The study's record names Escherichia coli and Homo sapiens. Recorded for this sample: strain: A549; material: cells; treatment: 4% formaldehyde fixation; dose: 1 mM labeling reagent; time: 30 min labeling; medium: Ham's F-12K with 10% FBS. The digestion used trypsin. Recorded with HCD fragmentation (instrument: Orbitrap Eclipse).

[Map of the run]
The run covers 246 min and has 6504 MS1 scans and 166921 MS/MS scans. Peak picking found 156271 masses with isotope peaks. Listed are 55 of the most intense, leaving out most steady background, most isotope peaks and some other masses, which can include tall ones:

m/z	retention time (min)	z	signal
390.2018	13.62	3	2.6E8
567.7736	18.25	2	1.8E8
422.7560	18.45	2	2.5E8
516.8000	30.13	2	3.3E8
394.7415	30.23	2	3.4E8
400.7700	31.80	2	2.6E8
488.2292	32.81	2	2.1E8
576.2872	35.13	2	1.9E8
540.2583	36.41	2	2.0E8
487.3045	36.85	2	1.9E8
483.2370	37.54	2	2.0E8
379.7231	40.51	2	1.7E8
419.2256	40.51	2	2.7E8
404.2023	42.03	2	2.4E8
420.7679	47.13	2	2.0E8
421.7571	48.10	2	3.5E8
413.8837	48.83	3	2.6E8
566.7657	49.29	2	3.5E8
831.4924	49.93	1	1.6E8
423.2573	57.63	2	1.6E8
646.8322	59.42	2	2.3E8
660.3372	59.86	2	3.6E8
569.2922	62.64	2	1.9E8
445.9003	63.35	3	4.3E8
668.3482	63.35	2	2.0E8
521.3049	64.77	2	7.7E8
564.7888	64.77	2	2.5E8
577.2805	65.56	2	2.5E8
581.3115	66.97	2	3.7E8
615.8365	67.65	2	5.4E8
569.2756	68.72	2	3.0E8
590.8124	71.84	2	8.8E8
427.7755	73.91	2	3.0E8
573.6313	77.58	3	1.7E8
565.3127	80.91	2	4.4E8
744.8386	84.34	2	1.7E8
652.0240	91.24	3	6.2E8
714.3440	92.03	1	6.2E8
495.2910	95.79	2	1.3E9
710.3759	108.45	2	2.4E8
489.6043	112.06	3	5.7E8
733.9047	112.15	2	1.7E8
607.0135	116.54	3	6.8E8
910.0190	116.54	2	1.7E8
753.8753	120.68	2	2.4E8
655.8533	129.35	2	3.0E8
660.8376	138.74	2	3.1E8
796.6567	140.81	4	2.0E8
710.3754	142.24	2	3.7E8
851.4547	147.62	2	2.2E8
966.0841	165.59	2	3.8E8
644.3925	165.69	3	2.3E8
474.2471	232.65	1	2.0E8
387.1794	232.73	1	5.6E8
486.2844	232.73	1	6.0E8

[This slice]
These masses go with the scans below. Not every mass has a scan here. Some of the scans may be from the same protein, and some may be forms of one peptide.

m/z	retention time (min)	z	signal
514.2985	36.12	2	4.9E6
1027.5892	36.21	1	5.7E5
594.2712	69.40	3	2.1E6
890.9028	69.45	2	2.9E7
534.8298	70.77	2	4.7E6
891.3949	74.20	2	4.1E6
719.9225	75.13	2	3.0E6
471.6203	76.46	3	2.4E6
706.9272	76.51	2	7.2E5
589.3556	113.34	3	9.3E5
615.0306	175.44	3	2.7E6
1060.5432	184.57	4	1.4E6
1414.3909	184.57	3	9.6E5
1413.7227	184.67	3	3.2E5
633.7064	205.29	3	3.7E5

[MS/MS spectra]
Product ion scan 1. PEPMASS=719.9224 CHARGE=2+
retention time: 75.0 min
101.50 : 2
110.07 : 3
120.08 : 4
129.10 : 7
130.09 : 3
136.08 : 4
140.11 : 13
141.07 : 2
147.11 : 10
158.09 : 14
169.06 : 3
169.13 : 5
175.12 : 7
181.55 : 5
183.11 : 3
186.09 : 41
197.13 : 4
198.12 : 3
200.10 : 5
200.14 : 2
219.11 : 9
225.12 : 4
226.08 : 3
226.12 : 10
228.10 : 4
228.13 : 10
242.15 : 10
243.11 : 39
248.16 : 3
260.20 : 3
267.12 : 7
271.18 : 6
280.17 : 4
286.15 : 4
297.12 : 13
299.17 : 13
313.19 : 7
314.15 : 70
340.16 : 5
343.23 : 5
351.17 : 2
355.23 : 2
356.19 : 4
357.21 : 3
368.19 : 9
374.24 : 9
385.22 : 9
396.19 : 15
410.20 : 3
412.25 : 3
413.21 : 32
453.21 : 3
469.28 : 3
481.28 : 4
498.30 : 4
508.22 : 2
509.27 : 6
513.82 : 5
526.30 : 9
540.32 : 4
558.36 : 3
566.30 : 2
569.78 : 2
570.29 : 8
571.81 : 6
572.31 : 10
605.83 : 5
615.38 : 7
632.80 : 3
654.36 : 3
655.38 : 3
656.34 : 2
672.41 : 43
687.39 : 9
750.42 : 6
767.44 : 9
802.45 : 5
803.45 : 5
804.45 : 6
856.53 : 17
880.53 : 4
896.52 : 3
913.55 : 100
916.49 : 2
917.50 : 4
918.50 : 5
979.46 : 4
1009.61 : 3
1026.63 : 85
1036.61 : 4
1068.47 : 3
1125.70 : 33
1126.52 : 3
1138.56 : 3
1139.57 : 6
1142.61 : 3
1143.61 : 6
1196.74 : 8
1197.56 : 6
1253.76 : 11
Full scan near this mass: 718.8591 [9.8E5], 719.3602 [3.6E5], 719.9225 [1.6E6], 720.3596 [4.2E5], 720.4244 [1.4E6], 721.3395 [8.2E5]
Best hit: NAGAVIGK[+56.0262]GGK[+56.0262]NIK
ID confidence: 90%
Source protein: Heterogeneous nuclear ribonucleoprotein K (HNRNPK, P61978)
Explained peaks:
147.11 → y1
260.20 → y2
374.24 → y3
558.36 → y4
615.38 → y5
672.41 → y6
856.53 → y7
913.55 → y8
1026.63 → y9
513.82 → y9^2
1125.70 → y10
1196.74 → y11
1253.76 → y12
186.09 → b2
243.11 → b3
314.15 → b4
413.21 → b5
526.30 → b6
767.44 → b8
129.10 → y1-18
130.09 → y1-17
357.21 → y3-17
655.38 → y6-17
896.52 → y8-17
1009.61 → y9-17
169.06 → b2-17
226.08 → b3-17
297.12 → b4-17
396.19 → b5-17
509.27 → b6-17
566.30 → b7-17
750.42 → b8-17
158.09 → a2
286.15 → a4
385.22 → a5
498.30 → a6
200.10 → internal AGA
200.14 → internal NI-28
228.13 → internal NI
242.15 → internal GK[+56.0262]
271.18 → internal K[+56.0262]N-28
299.17 → internal K[+56.0262]N
355.23 → internal IGK[+56.0262]
356.19 → internal GK[+56.0262]N
412.25 → internal K[+56.0262]NI
469.28 → internal GK[+56.0262]NI

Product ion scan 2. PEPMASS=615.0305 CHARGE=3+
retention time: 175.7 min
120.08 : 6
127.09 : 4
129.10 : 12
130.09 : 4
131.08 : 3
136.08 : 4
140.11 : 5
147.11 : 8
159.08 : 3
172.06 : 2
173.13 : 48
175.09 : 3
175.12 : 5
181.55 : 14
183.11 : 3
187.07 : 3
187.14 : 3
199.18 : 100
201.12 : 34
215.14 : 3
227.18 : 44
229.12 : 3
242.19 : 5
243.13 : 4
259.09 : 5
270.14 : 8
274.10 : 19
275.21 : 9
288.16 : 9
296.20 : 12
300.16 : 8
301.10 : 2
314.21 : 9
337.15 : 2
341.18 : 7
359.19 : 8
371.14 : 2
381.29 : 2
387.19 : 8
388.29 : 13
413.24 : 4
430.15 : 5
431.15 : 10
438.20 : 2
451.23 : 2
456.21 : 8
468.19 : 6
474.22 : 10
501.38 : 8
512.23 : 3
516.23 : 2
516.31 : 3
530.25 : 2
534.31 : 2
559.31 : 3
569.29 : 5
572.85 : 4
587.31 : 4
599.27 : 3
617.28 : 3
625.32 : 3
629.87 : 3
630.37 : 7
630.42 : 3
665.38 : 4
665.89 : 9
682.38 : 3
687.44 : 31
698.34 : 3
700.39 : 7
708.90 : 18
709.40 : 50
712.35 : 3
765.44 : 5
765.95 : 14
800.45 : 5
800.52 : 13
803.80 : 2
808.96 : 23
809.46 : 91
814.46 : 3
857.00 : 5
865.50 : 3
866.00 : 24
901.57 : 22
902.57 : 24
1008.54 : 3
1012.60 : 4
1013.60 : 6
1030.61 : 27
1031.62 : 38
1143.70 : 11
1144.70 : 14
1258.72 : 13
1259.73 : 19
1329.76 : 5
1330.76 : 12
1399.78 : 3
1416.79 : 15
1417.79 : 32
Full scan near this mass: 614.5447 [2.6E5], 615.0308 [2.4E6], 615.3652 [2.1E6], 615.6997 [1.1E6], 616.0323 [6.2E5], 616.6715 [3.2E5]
Best hit: ILSISADIETIGEILKK
ID confidence: 99%
Source protein: Heterogeneous nuclear ribonucleoprotein K (HNRNPK, P61978)
Explained peaks:
147.11 → y1
275.21 → y2
388.29 → y3
501.38 → y4
630.42 → y5
687.44 → y6
800.52 → y7
901.57 → y8
1030.61 → y9
1143.70 → y10
1258.72 → y11
629.87 → y11^2
1329.76 → y12
665.38 → y12^2
1416.79 → y13
708.90 → y13^2
765.44 → y14^2
808.96 → y15^2
865.50 → y16^2
227.18 → b2
314.21 → b3
700.39 → b7
129.10 → y1-18
130.09 → y1-17
1012.60 → y9-18
800.45 → y15-17^2
296.20 → b3-18
682.38 → b7-18
199.18 → a2
270.14 → internal SIS-18
274.10 → internal SAD
288.16 → internal SIS
300.16 → internal ADI
359.19 → internal SISA
387.19 → internal ISAD
413.24 → internal IGEI
902.57 → y8 M+1
1144.70 → y10 M+1
1259.73 → y11 M+1

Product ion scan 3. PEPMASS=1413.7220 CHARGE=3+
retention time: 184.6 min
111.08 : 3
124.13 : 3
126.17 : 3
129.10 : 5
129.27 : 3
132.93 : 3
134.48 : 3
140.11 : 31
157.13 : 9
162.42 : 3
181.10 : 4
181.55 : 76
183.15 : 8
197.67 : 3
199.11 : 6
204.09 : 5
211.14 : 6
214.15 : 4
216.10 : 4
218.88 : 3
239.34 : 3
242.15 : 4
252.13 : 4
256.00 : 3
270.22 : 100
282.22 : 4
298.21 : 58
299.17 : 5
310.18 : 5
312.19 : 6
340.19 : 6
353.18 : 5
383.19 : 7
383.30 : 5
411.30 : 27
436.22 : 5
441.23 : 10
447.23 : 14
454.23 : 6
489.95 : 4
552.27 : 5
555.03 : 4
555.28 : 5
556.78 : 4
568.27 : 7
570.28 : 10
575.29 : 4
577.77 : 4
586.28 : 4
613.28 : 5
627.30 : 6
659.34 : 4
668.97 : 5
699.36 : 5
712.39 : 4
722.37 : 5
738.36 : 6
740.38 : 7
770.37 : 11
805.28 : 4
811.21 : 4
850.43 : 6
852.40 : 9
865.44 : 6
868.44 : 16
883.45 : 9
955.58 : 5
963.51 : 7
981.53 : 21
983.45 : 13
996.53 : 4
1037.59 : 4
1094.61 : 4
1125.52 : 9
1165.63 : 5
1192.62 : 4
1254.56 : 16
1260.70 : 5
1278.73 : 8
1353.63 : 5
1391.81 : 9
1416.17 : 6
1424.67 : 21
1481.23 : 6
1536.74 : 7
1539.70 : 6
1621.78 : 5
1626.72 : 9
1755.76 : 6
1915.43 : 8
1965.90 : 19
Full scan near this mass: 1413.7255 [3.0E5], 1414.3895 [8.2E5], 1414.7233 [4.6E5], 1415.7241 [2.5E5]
Best hit: K[+56.0262]IIPTLEEGLQLPSPTATSQLPLESDAVEC[+57.0215]LNYQHYK
ID confidence: 90%
Source protein: Heterogeneous nuclear ribonucleoprotein K (HNRNPK, P61978)
Explained peaks:
310.18 → y2
447.23 → y3
575.29 → y4
738.36 → y5
852.40 → y6
1125.52 → y8
1254.56 → y9
1353.63 → y10
1424.67 → y11
1539.70 → y12
1626.72 → y13
1755.76 → y14
1965.90 → y16
983.45 → y16^2
1481.23 → y26^2
298.21 → b2
411.30 → b3
1037.59 → b9
1278.73 → b11
1391.81 → b12
129.10 → y1-18
1416.17 → y25-17^2
1536.74 → y27-17^2
1621.78 → y29-17^2
157.13 → a1
270.22 → a2
383.30 → a3
181.10 → internal PT-18
183.15 → internal IP-28
199.11 → internal PT
211.14 → internal IP
214.15 → internal LQ-28
216.10 → internal SQ
242.15 → internal LQ
299.17 → internal GLQ
312.19 → internal IPT
340.19 → internal PLE
383.19 → internal PSPT
441.23 → internal PTLE
454.23 → internal PSPTA
555.28 → internal PSPTAT
570.28 → internal PTLEE
586.28 → internal PTATSQ
613.28 → internal PLESDA
627.30 → internal PTLEEG

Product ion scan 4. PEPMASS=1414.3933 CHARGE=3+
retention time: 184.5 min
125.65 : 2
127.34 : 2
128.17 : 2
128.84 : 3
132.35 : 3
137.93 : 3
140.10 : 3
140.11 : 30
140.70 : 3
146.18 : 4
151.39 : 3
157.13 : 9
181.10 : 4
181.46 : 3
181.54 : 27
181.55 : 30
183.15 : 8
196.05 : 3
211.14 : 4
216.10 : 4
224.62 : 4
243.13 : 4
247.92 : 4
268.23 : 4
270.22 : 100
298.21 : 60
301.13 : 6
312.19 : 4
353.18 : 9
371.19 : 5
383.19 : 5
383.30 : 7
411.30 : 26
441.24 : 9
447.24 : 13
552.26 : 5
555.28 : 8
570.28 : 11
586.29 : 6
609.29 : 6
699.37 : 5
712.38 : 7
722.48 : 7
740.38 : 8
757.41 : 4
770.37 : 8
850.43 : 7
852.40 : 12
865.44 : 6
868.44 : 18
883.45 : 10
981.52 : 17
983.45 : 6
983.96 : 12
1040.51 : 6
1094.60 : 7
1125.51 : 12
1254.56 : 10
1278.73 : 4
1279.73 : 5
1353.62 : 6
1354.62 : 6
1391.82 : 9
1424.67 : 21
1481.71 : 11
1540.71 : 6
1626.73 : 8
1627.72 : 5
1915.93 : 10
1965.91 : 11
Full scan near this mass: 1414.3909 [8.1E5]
Best hit: K[+56.0262]IIPTLEEGLQLPSPTATSQLPLESDAVEC[+57.0215]LNYQHYK with an M+2 precursor
ID confidence: 35%
Source protein: Heterogeneous nuclear ribonucleoprotein K (HNRNPK, P61978), if the peptide is right
Explained peaks:
447.24 → y3
852.40 → y6
1125.51 → y8
1254.56 → y9
1353.62 → y10
1424.67 → y11
1626.73 → y13
1965.91 → y16
983.45 → y16^2
298.21 → b2
411.30 → b3
722.48 → b6
1278.73 → b11
1391.82 → b12
157.13 → a1
270.22 → a2
383.30 → a3
183.15 → internal IP-28
211.14 → internal IP
216.10 → internal SQ
243.13 → internal LE
301.13 → internal HY
312.19 → internal IPT
371.19 → internal PTAT
383.19 → internal PSPT
441.24 → internal PTLE
555.28 → internal PSPTAT
570.28 → internal PTLEE
586.29 → internal PTATSQ
1279.73 → b11 M+1
1354.62 → y10 M+1

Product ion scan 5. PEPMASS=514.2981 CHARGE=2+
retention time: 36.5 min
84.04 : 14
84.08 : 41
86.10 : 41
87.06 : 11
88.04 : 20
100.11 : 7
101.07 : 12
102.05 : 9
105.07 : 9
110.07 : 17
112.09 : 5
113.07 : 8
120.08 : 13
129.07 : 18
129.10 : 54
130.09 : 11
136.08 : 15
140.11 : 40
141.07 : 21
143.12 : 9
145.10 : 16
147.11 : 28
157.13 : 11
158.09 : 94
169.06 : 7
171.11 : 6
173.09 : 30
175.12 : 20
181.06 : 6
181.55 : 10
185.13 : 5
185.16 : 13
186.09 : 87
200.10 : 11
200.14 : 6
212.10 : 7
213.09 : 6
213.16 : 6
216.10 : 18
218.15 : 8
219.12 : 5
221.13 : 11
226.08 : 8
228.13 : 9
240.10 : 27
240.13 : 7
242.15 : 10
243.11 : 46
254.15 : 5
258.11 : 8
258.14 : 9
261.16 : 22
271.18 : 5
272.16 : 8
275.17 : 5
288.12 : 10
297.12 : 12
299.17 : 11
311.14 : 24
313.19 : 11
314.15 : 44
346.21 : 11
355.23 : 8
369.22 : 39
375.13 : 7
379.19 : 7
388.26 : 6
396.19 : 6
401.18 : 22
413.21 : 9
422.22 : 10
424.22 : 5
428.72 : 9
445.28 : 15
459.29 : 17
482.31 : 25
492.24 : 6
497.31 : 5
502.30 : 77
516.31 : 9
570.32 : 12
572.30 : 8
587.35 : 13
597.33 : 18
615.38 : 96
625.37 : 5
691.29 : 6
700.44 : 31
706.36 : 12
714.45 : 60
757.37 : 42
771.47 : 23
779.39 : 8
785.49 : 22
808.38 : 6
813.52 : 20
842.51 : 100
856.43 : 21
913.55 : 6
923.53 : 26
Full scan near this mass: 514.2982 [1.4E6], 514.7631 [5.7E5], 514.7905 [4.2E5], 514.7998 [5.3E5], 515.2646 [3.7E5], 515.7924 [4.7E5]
Against scan 1, this peptide measures about 411.25 Da lighter. The peaks in common include that scan's b2, b3, b4, b5 and y1. Moved by the same mass: that scan's y6 to 261.16 (y3 here), y7 to 445.28 (y4 here), y8 to 502.30 (y5 here), y9 to 615.38 (y6 here), y10 to 714.45 (y7 here).
Best hit: NAGAVIGK[+56.0262]GGK
ID confidence: 90%
Source protein: Heterogeneous nuclear ribonucleoprotein K (HNRNPK, P61978)
Explained peaks:
147.11 → y1
261.16 → y3
445.28 → y4
502.30 → y5
615.38 → y6
714.45 → y7
785.49 → y8
842.51 → y9
913.55 → y10
186.09 → b2
243.11 → b3
314.15 → b4
413.21 → b5
129.10 → y1-18
130.09 → y1-17
169.06 → b2-17
226.08 → b3-17
297.12 → b4-17
396.19 → b5-17
87.06 → a1
158.09 → a2
101.07 → internal AG-28
129.07 → internal AG
143.12 → internal AV-28
171.11 → internal AV
185.16 → internal VI-28
200.10 → internal AGA
213.16 → internal VI
228.13 → internal GAV
242.15 → internal GK[+56.0262]
299.17 → internal GK[+56.0262]G
355.23 → internal IGK[+56.0262]
84.08 → K-17 immonium
86.10 → L/I immonium

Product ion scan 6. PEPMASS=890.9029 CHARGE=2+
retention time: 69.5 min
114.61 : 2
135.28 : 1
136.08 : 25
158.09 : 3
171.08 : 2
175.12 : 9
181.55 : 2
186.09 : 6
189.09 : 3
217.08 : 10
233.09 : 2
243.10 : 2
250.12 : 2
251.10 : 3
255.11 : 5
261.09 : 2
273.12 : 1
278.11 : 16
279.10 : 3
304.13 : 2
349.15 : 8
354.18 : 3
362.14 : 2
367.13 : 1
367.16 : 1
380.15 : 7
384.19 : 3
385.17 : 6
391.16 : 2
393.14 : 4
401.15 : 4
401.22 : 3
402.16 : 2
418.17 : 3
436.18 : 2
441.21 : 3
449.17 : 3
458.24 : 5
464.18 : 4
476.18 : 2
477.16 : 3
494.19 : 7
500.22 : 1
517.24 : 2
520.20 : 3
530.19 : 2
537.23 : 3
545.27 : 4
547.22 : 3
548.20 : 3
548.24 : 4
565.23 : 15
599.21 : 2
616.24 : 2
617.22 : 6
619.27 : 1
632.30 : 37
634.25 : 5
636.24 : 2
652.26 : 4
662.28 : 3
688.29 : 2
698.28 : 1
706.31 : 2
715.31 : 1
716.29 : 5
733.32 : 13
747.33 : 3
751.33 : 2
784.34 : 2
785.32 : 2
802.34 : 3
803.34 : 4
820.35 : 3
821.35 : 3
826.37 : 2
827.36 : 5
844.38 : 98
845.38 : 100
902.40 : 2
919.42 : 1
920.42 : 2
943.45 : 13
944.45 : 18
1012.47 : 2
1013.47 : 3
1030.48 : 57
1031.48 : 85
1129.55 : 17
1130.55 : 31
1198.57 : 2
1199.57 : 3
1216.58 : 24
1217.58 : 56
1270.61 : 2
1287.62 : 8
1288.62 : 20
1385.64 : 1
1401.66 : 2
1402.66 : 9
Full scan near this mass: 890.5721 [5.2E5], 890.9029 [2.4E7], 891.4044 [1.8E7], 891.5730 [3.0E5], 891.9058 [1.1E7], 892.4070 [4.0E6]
Best hit: TDYNASVSVPDSSGPER
ID confidence: 99%
Source protein: Heterogeneous nuclear ribonucleoprotein K (HNRNPK, P61978)
Explained peaks:
175.12 → y1
401.22 → y3
458.24 → y4
545.27 → y5
632.30 → y6
747.33 → y7
844.38 → y8
943.45 → y9
1030.48 → y10
1129.55 → y11
1216.58 → y12
1287.62 → y13
1401.66 → y14
217.08 → b2
380.15 → b3
494.19 → b4
565.23 → b5
652.26 → b6
751.33 → b7
158.09 → y1-17
384.19 → y3-17
441.21 → y4-17
826.37 → y8-18
827.36 → y8-17
1012.47 → y10-18
1198.57 → y12-18
362.14 → b3-18
476.18 → b4-18
477.16 → b4-17
547.22 → b5-18
548.20 → b5-17
634.25 → b6-18
733.32 → b7-18
820.35 → b8-18
919.42 → b9-18
189.09 → a2
537.23 → a5
186.09 → internal NA
250.12 → internal YN-28
251.10 → internal DY-28
255.11 → internal NAS-18
273.12 → internal NAS
278.11 → internal YN
279.10 → internal DY
349.15 → internal YNA
393.14 → internal DYN
436.18 → internal YNAS
464.18 → internal DYNA
136.08 → Y immonium
821.35 → b8-18 M+1
845.38 → y8 M+1

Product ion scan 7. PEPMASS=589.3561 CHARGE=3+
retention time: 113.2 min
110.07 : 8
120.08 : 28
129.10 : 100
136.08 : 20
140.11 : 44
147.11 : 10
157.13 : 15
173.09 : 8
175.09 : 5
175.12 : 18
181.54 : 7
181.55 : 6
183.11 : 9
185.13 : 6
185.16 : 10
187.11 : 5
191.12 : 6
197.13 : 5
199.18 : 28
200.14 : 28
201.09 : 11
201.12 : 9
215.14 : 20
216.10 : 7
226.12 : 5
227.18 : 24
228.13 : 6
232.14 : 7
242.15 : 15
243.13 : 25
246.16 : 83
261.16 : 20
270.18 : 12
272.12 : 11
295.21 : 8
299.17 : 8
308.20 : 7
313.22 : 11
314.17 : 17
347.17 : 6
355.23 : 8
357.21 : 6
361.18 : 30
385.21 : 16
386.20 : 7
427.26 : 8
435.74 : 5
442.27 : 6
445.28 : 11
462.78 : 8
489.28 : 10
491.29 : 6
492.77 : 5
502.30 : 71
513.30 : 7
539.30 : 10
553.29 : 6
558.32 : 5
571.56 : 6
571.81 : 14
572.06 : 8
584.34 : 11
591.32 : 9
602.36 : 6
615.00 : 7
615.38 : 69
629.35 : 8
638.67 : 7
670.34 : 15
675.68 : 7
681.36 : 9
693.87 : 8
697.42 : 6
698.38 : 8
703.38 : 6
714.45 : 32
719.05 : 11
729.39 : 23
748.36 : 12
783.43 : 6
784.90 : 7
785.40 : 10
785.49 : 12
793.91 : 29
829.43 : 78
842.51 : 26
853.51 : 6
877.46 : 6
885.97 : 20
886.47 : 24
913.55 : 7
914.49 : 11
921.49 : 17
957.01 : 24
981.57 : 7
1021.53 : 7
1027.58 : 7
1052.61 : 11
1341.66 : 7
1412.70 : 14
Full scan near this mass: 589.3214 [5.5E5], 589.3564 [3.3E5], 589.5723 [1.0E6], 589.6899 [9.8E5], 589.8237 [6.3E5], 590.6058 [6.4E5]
Against scan 5, this peptide measures about 738.46 Da heavier. Recurring here: scan 5's y3, y4, y5, y6, y7, y8, y9 and y10. Shifted by that mass: that scan's b3 to 981.57 (b9 here), b4 to 1052.61 (b10 here).
Best hit: ILLQSK[+56.0262]NAGAVIGK[+56.0262]GGK
ID confidence: 75%
Source protein: Heterogeneous nuclear ribonucleoprotein K (HNRNPK, P61978), if the peptide is right
Explained peaks:
147.11 → y1
261.16 → y3
445.28 → y4
502.30 → y5
615.38 → y6
308.20 → y6^2
714.45 → y7
785.49 → y8
842.51 → y9
913.55 → y10
1027.58 → y11
227.18 → b2
853.51 → b7
427.26 → b7^2
462.78 → b8^2
981.57 → b9
491.29 → b9^2
1052.61 → b10
129.10 → y1-18
187.11 → y2-17
697.42 → y7-17
199.18 → a2
228.13 → internal GAV
270.18 → internal VIG
299.17 → internal GK[+56.0262]G
355.23 → internal LLQ
386.20 → internal SK[+56.0262]N
442.27 → internal LLQS
513.30 → internal LQSK[+56.0262]

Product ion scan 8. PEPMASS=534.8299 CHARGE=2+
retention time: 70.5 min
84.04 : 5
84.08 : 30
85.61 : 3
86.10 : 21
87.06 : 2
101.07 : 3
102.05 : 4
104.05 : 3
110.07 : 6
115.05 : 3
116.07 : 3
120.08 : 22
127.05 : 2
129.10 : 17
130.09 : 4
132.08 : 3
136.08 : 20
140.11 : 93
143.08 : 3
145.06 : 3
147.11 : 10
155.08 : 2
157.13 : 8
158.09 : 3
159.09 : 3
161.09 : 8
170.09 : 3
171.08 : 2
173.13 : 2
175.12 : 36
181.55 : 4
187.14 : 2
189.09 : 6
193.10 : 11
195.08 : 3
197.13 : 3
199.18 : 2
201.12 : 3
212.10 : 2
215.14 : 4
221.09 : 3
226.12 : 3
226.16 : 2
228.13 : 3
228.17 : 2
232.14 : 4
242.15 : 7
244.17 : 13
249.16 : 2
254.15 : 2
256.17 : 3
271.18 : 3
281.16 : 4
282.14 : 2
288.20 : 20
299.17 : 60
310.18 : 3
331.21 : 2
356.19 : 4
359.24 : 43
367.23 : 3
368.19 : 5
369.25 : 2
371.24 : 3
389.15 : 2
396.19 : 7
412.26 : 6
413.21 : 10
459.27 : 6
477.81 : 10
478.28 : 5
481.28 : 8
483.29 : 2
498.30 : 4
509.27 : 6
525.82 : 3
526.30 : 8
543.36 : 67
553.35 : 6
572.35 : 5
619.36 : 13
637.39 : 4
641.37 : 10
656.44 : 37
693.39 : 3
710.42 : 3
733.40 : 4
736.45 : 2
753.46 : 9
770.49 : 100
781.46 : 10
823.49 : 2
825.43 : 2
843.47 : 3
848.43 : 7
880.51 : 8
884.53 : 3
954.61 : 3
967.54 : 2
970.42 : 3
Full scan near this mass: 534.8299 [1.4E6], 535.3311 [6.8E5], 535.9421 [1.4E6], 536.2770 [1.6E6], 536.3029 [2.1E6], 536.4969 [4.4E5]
Best hit: GGK[+56.0262]NIK[+56.0262]ALR
ID confidence: 90%
Source protein: Heterogeneous nuclear ribonucleoprotein K (HNRNPK, P61978)
Explained peaks:
175.12 → y1
288.20 → y2
359.24 → y3
543.36 → y4
656.44 → y5
770.49 → y6
954.61 → y7
477.81 → y7^2
115.05 → b2
299.17 → b3
413.21 → b4
526.30 → b5
710.42 → b6
781.46 → b7
158.09 → y1-17
753.46 → y6-17
281.16 → b3-18
282.14 → b3-17
396.19 → b4-17
509.27 → b5-17
693.39 → b6-17
87.06 → a2
271.18 → a3
498.30 → a5
525.82 → parent-18^2
228.13 → internal NI
228.17 → internal K[+56.0262]A-28
242.15 → internal GK[+56.0262]
256.17 → internal K[+56.0262]A
356.19 → internal GK[+56.0262]N
369.25 → internal IK[+56.0262]A
412.26 → internal K[+56.0262]NI
483.29 → internal NIK[+56.0262]A
86.10 → L/I immonium

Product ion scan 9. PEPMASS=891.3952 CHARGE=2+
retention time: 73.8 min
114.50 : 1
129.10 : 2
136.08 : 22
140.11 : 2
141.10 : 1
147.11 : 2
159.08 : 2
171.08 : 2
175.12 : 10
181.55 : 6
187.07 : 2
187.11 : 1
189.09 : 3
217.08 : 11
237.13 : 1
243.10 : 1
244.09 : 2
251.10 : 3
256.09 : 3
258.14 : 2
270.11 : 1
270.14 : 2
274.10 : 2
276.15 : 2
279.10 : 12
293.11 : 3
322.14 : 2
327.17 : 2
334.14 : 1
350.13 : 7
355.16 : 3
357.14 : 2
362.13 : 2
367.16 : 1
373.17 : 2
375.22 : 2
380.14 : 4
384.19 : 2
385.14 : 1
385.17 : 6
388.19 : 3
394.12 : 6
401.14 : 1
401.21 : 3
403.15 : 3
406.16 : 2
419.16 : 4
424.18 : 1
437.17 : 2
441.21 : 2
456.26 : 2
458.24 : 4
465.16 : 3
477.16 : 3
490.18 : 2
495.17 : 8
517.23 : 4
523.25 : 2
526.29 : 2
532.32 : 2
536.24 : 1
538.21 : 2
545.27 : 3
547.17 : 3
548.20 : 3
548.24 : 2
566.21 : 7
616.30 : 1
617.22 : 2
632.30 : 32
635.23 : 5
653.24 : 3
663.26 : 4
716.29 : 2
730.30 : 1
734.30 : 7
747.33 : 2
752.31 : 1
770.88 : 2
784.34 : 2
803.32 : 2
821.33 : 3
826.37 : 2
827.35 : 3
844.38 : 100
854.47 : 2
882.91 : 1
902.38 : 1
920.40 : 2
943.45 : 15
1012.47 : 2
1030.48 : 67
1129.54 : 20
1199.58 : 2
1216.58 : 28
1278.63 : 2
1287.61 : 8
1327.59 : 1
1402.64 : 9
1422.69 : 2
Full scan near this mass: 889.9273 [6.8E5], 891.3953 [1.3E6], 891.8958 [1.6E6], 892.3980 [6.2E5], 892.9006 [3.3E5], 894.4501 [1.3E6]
Relative to scan 6, this peptide measures about 0.98 Da heavier. Recurring here: scan 6's y6, y7, y8, y9, y10, y11, y12 and y13. Moved by the same mass: scan 6's b4 to 495.17, b5 to 566.21, b6 to 653.24, b7 to 752.31, y14 to 1402.64.
Best hit: TDYN[+0.9840]ASVSVPDSSGPER
ID confidence: 99%
Source protein: Heterogeneous nuclear ribonucleoprotein K (HNRNPK, P61978)
Explained peaks:
175.12 → y1
401.21 → y3
458.24 → y4
545.27 → y5
632.30 → y6
747.33 → y7
844.38 → y8
943.45 → y9
1030.48 → y10
1129.54 → y11
1216.58 → y12
1287.61 → y13
1402.64 → y14
217.08 → b2
380.14 → b3
495.17 → b4
566.21 → b5
653.24 → b6
752.31 → b7
384.19 → y3-17
441.21 → y4-17
730.30 → y7-17
826.37 → y8-18
827.35 → y8-17
1012.47 → y10-18
362.13 → b3-18
477.16 → b4-18
548.20 → b5-18
635.23 → b6-18
734.30 → b7-18
821.33 → b8-18
920.40 → b9-18
189.09 → a2
538.21 → a5
159.08 → internal AS
187.07 → internal N[+0.9840]A
187.11 → internal SV
251.10 → internal DY-28
256.09 → internal N[+0.9840]AS-18
258.14 → internal ASV
274.10 → internal N[+0.9840]AS
279.10 → internal DY
350.13 → internal YN[+0.9840]A
373.17 → internal N[+0.9840]ASV
394.12 → internal DYN[+0.9840]
437.17 → internal YN[+0.9840]AS
465.16 → internal DYN[+0.9840]A
136.08 → Y immonium

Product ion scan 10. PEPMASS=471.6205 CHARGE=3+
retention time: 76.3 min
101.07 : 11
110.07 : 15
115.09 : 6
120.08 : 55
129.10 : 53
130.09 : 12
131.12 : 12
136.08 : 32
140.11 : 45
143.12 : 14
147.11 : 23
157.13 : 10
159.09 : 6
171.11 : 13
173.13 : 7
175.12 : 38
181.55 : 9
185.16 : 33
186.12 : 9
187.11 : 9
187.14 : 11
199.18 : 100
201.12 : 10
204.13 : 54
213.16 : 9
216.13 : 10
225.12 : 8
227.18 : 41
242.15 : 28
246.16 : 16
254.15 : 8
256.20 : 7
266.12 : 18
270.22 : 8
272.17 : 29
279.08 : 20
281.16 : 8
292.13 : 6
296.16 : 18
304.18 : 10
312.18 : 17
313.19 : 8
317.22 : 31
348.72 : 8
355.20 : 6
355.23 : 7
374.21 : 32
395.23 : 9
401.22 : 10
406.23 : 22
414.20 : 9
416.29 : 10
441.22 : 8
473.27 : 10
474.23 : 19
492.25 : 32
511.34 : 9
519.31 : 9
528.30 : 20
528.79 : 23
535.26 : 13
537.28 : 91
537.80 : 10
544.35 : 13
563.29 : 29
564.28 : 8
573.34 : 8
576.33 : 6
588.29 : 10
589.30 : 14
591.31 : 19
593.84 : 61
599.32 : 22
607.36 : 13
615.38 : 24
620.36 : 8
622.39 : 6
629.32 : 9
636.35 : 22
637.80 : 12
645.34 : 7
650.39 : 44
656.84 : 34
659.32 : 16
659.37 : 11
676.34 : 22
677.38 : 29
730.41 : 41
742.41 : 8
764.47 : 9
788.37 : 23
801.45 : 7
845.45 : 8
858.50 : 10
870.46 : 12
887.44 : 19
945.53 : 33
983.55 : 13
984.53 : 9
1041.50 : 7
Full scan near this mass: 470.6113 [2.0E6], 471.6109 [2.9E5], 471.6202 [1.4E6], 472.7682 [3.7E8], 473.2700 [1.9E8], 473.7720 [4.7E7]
Best hit: ILLQSKN[+0.9840]AGAVIGK
ID confidence: 99%
Source protein: Heterogeneous nuclear ribonucleoprotein K (HNRNPK, P61978)
Explained peaks:
147.11 → y1
204.13 → y2
317.22 → y3
416.29 → y4
544.35 → y6
615.38 → y7
730.41 → y8
858.50 → y9
945.53 → y10
473.27 → y10^2
593.84 → y12^2
650.39 → y13^2
227.18 → b2
129.10 → y1-18
130.09 → y1-17
186.12 → y2-18
187.11 → y2-17
528.30 → y11-18^2
528.79 → y11-17^2
199.18 → a2
355.23 → internal LLQ
101.07 → Q immonium

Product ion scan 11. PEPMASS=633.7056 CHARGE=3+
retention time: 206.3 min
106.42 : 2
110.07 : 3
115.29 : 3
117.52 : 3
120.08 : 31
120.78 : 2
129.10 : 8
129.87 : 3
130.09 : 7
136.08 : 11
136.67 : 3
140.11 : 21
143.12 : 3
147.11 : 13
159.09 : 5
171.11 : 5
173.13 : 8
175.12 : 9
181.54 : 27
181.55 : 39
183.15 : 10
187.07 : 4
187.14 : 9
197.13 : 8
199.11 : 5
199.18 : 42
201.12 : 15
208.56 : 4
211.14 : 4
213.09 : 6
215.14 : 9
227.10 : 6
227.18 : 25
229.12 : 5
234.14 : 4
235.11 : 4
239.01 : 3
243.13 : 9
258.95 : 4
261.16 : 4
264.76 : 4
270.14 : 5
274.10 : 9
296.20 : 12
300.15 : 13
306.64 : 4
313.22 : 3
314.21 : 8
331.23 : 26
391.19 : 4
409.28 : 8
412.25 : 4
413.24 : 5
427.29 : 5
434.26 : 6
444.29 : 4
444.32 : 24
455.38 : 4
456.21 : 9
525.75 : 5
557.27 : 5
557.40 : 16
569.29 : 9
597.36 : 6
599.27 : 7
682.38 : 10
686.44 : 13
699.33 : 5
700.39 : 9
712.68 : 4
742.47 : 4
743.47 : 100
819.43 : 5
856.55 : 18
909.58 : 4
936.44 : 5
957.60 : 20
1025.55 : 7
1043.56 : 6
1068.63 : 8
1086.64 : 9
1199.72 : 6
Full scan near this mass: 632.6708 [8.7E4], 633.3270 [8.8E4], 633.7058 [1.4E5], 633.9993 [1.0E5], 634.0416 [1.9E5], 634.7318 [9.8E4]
Against scan 2, this peptide measures about 56.03 Da heavier. The peaks in common include that scan's b2, b3, b7 and y1. Moved by the same mass: scan 2's y2 to 331.23, y3 to 444.32, y4 to 557.40, y5 to 686.44, y6 to 743.47.
Best hit: ILSISADIETIGEILK[+56.0262]K
ID confidence: 90%
Source protein: Heterogeneous nuclear ribonucleoprotein K (HNRNPK, P61978)
Explained peaks:
147.11 → y1
331.23 → y2
444.32 → y3
557.40 → y4
686.44 → y5
743.47 → y6
856.55 → y7
957.60 → y8
1086.64 → y9
1199.72 → y10
227.18 → b2
314.21 → b3
427.29 → b4
700.39 → b7
1043.56 → b10
129.10 → y1-18
130.09 → y1-17
313.22 → y2-18
1068.63 → y9-18
296.20 → b3-18
409.28 → b4-18
682.38 → b7-18
1025.55 → b10-18
199.18 → a2
143.12 → internal IG-28
171.11 → internal IG
173.13 → internal LS-28
187.07 → internal AD
187.14 → internal TI-28
197.13 → internal TI-18
201.12 → internal LS
215.14 → internal TI
229.12 → internal DI
243.13 → internal IE
274.10 → internal SAD
300.15 → internal ADI
413.24 → internal IGEI

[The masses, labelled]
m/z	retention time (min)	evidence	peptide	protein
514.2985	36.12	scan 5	NAGAVIGK[+56.0262]GGK	HNRNPK
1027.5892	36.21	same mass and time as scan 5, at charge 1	NAGAVIGK[+56.0262]GGK	HNRNPK
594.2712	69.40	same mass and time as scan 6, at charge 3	TDYNASVSVPDSSGPER	HNRNPK
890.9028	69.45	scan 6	TDYNASVSVPDSSGPER	HNRNPK
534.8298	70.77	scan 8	GGK[+56.0262]NIK[+56.0262]ALR	HNRNPK
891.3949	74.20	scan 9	TDYN[+0.9840]ASVSVPDSSGPER	HNRNPK
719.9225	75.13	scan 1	NAGAVIGK[+56.0262]GGK[+56.0262]NIK	HNRNPK
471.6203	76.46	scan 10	ILLQSKN[+0.9840]AGAVIGK	HNRNPK
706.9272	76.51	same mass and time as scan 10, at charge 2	ILLQSKN[+0.9840]AGAVIGK	HNRNPK
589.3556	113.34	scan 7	ILLQSK[+56.0262]NAGAVIGK[+56.0262]GGK (uncertain)	HNRNPK, if the peptide is right
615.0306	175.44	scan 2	ILSISADIETIGEILKK	HNRNPK
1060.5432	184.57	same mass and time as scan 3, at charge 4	K[+56.0262]IIPTLEEGLQLPSPTATSQLPLESDAVEC[+57.0215]LNYQHYK	HNRNPK
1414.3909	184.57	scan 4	K[+56.0262]IIPTLEEGLQLPSPTATSQLPLESDAVEC[+57.0215]LNYQHYK with an M+2 precursor (only a guess)	HNRNPK, if the peptide is right
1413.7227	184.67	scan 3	K[+56.0262]IIPTLEEGLQLPSPTATSQLPLESDAVEC[+57.0215]LNYQHYK	HNRNPK
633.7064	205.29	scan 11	ILSISADIETIGEILK[+56.0262]K	HNRNPK

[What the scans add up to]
- Scans 1, 2, 3, 5, 6, 8, 9, 10 and 11: 7 peptides of Heterogeneous nuclear ribonucleoprotein K (HNRNPK, P61978). These scans cover residues 47-139 of its 463 residues. Scans 4 and 7 may belong here too.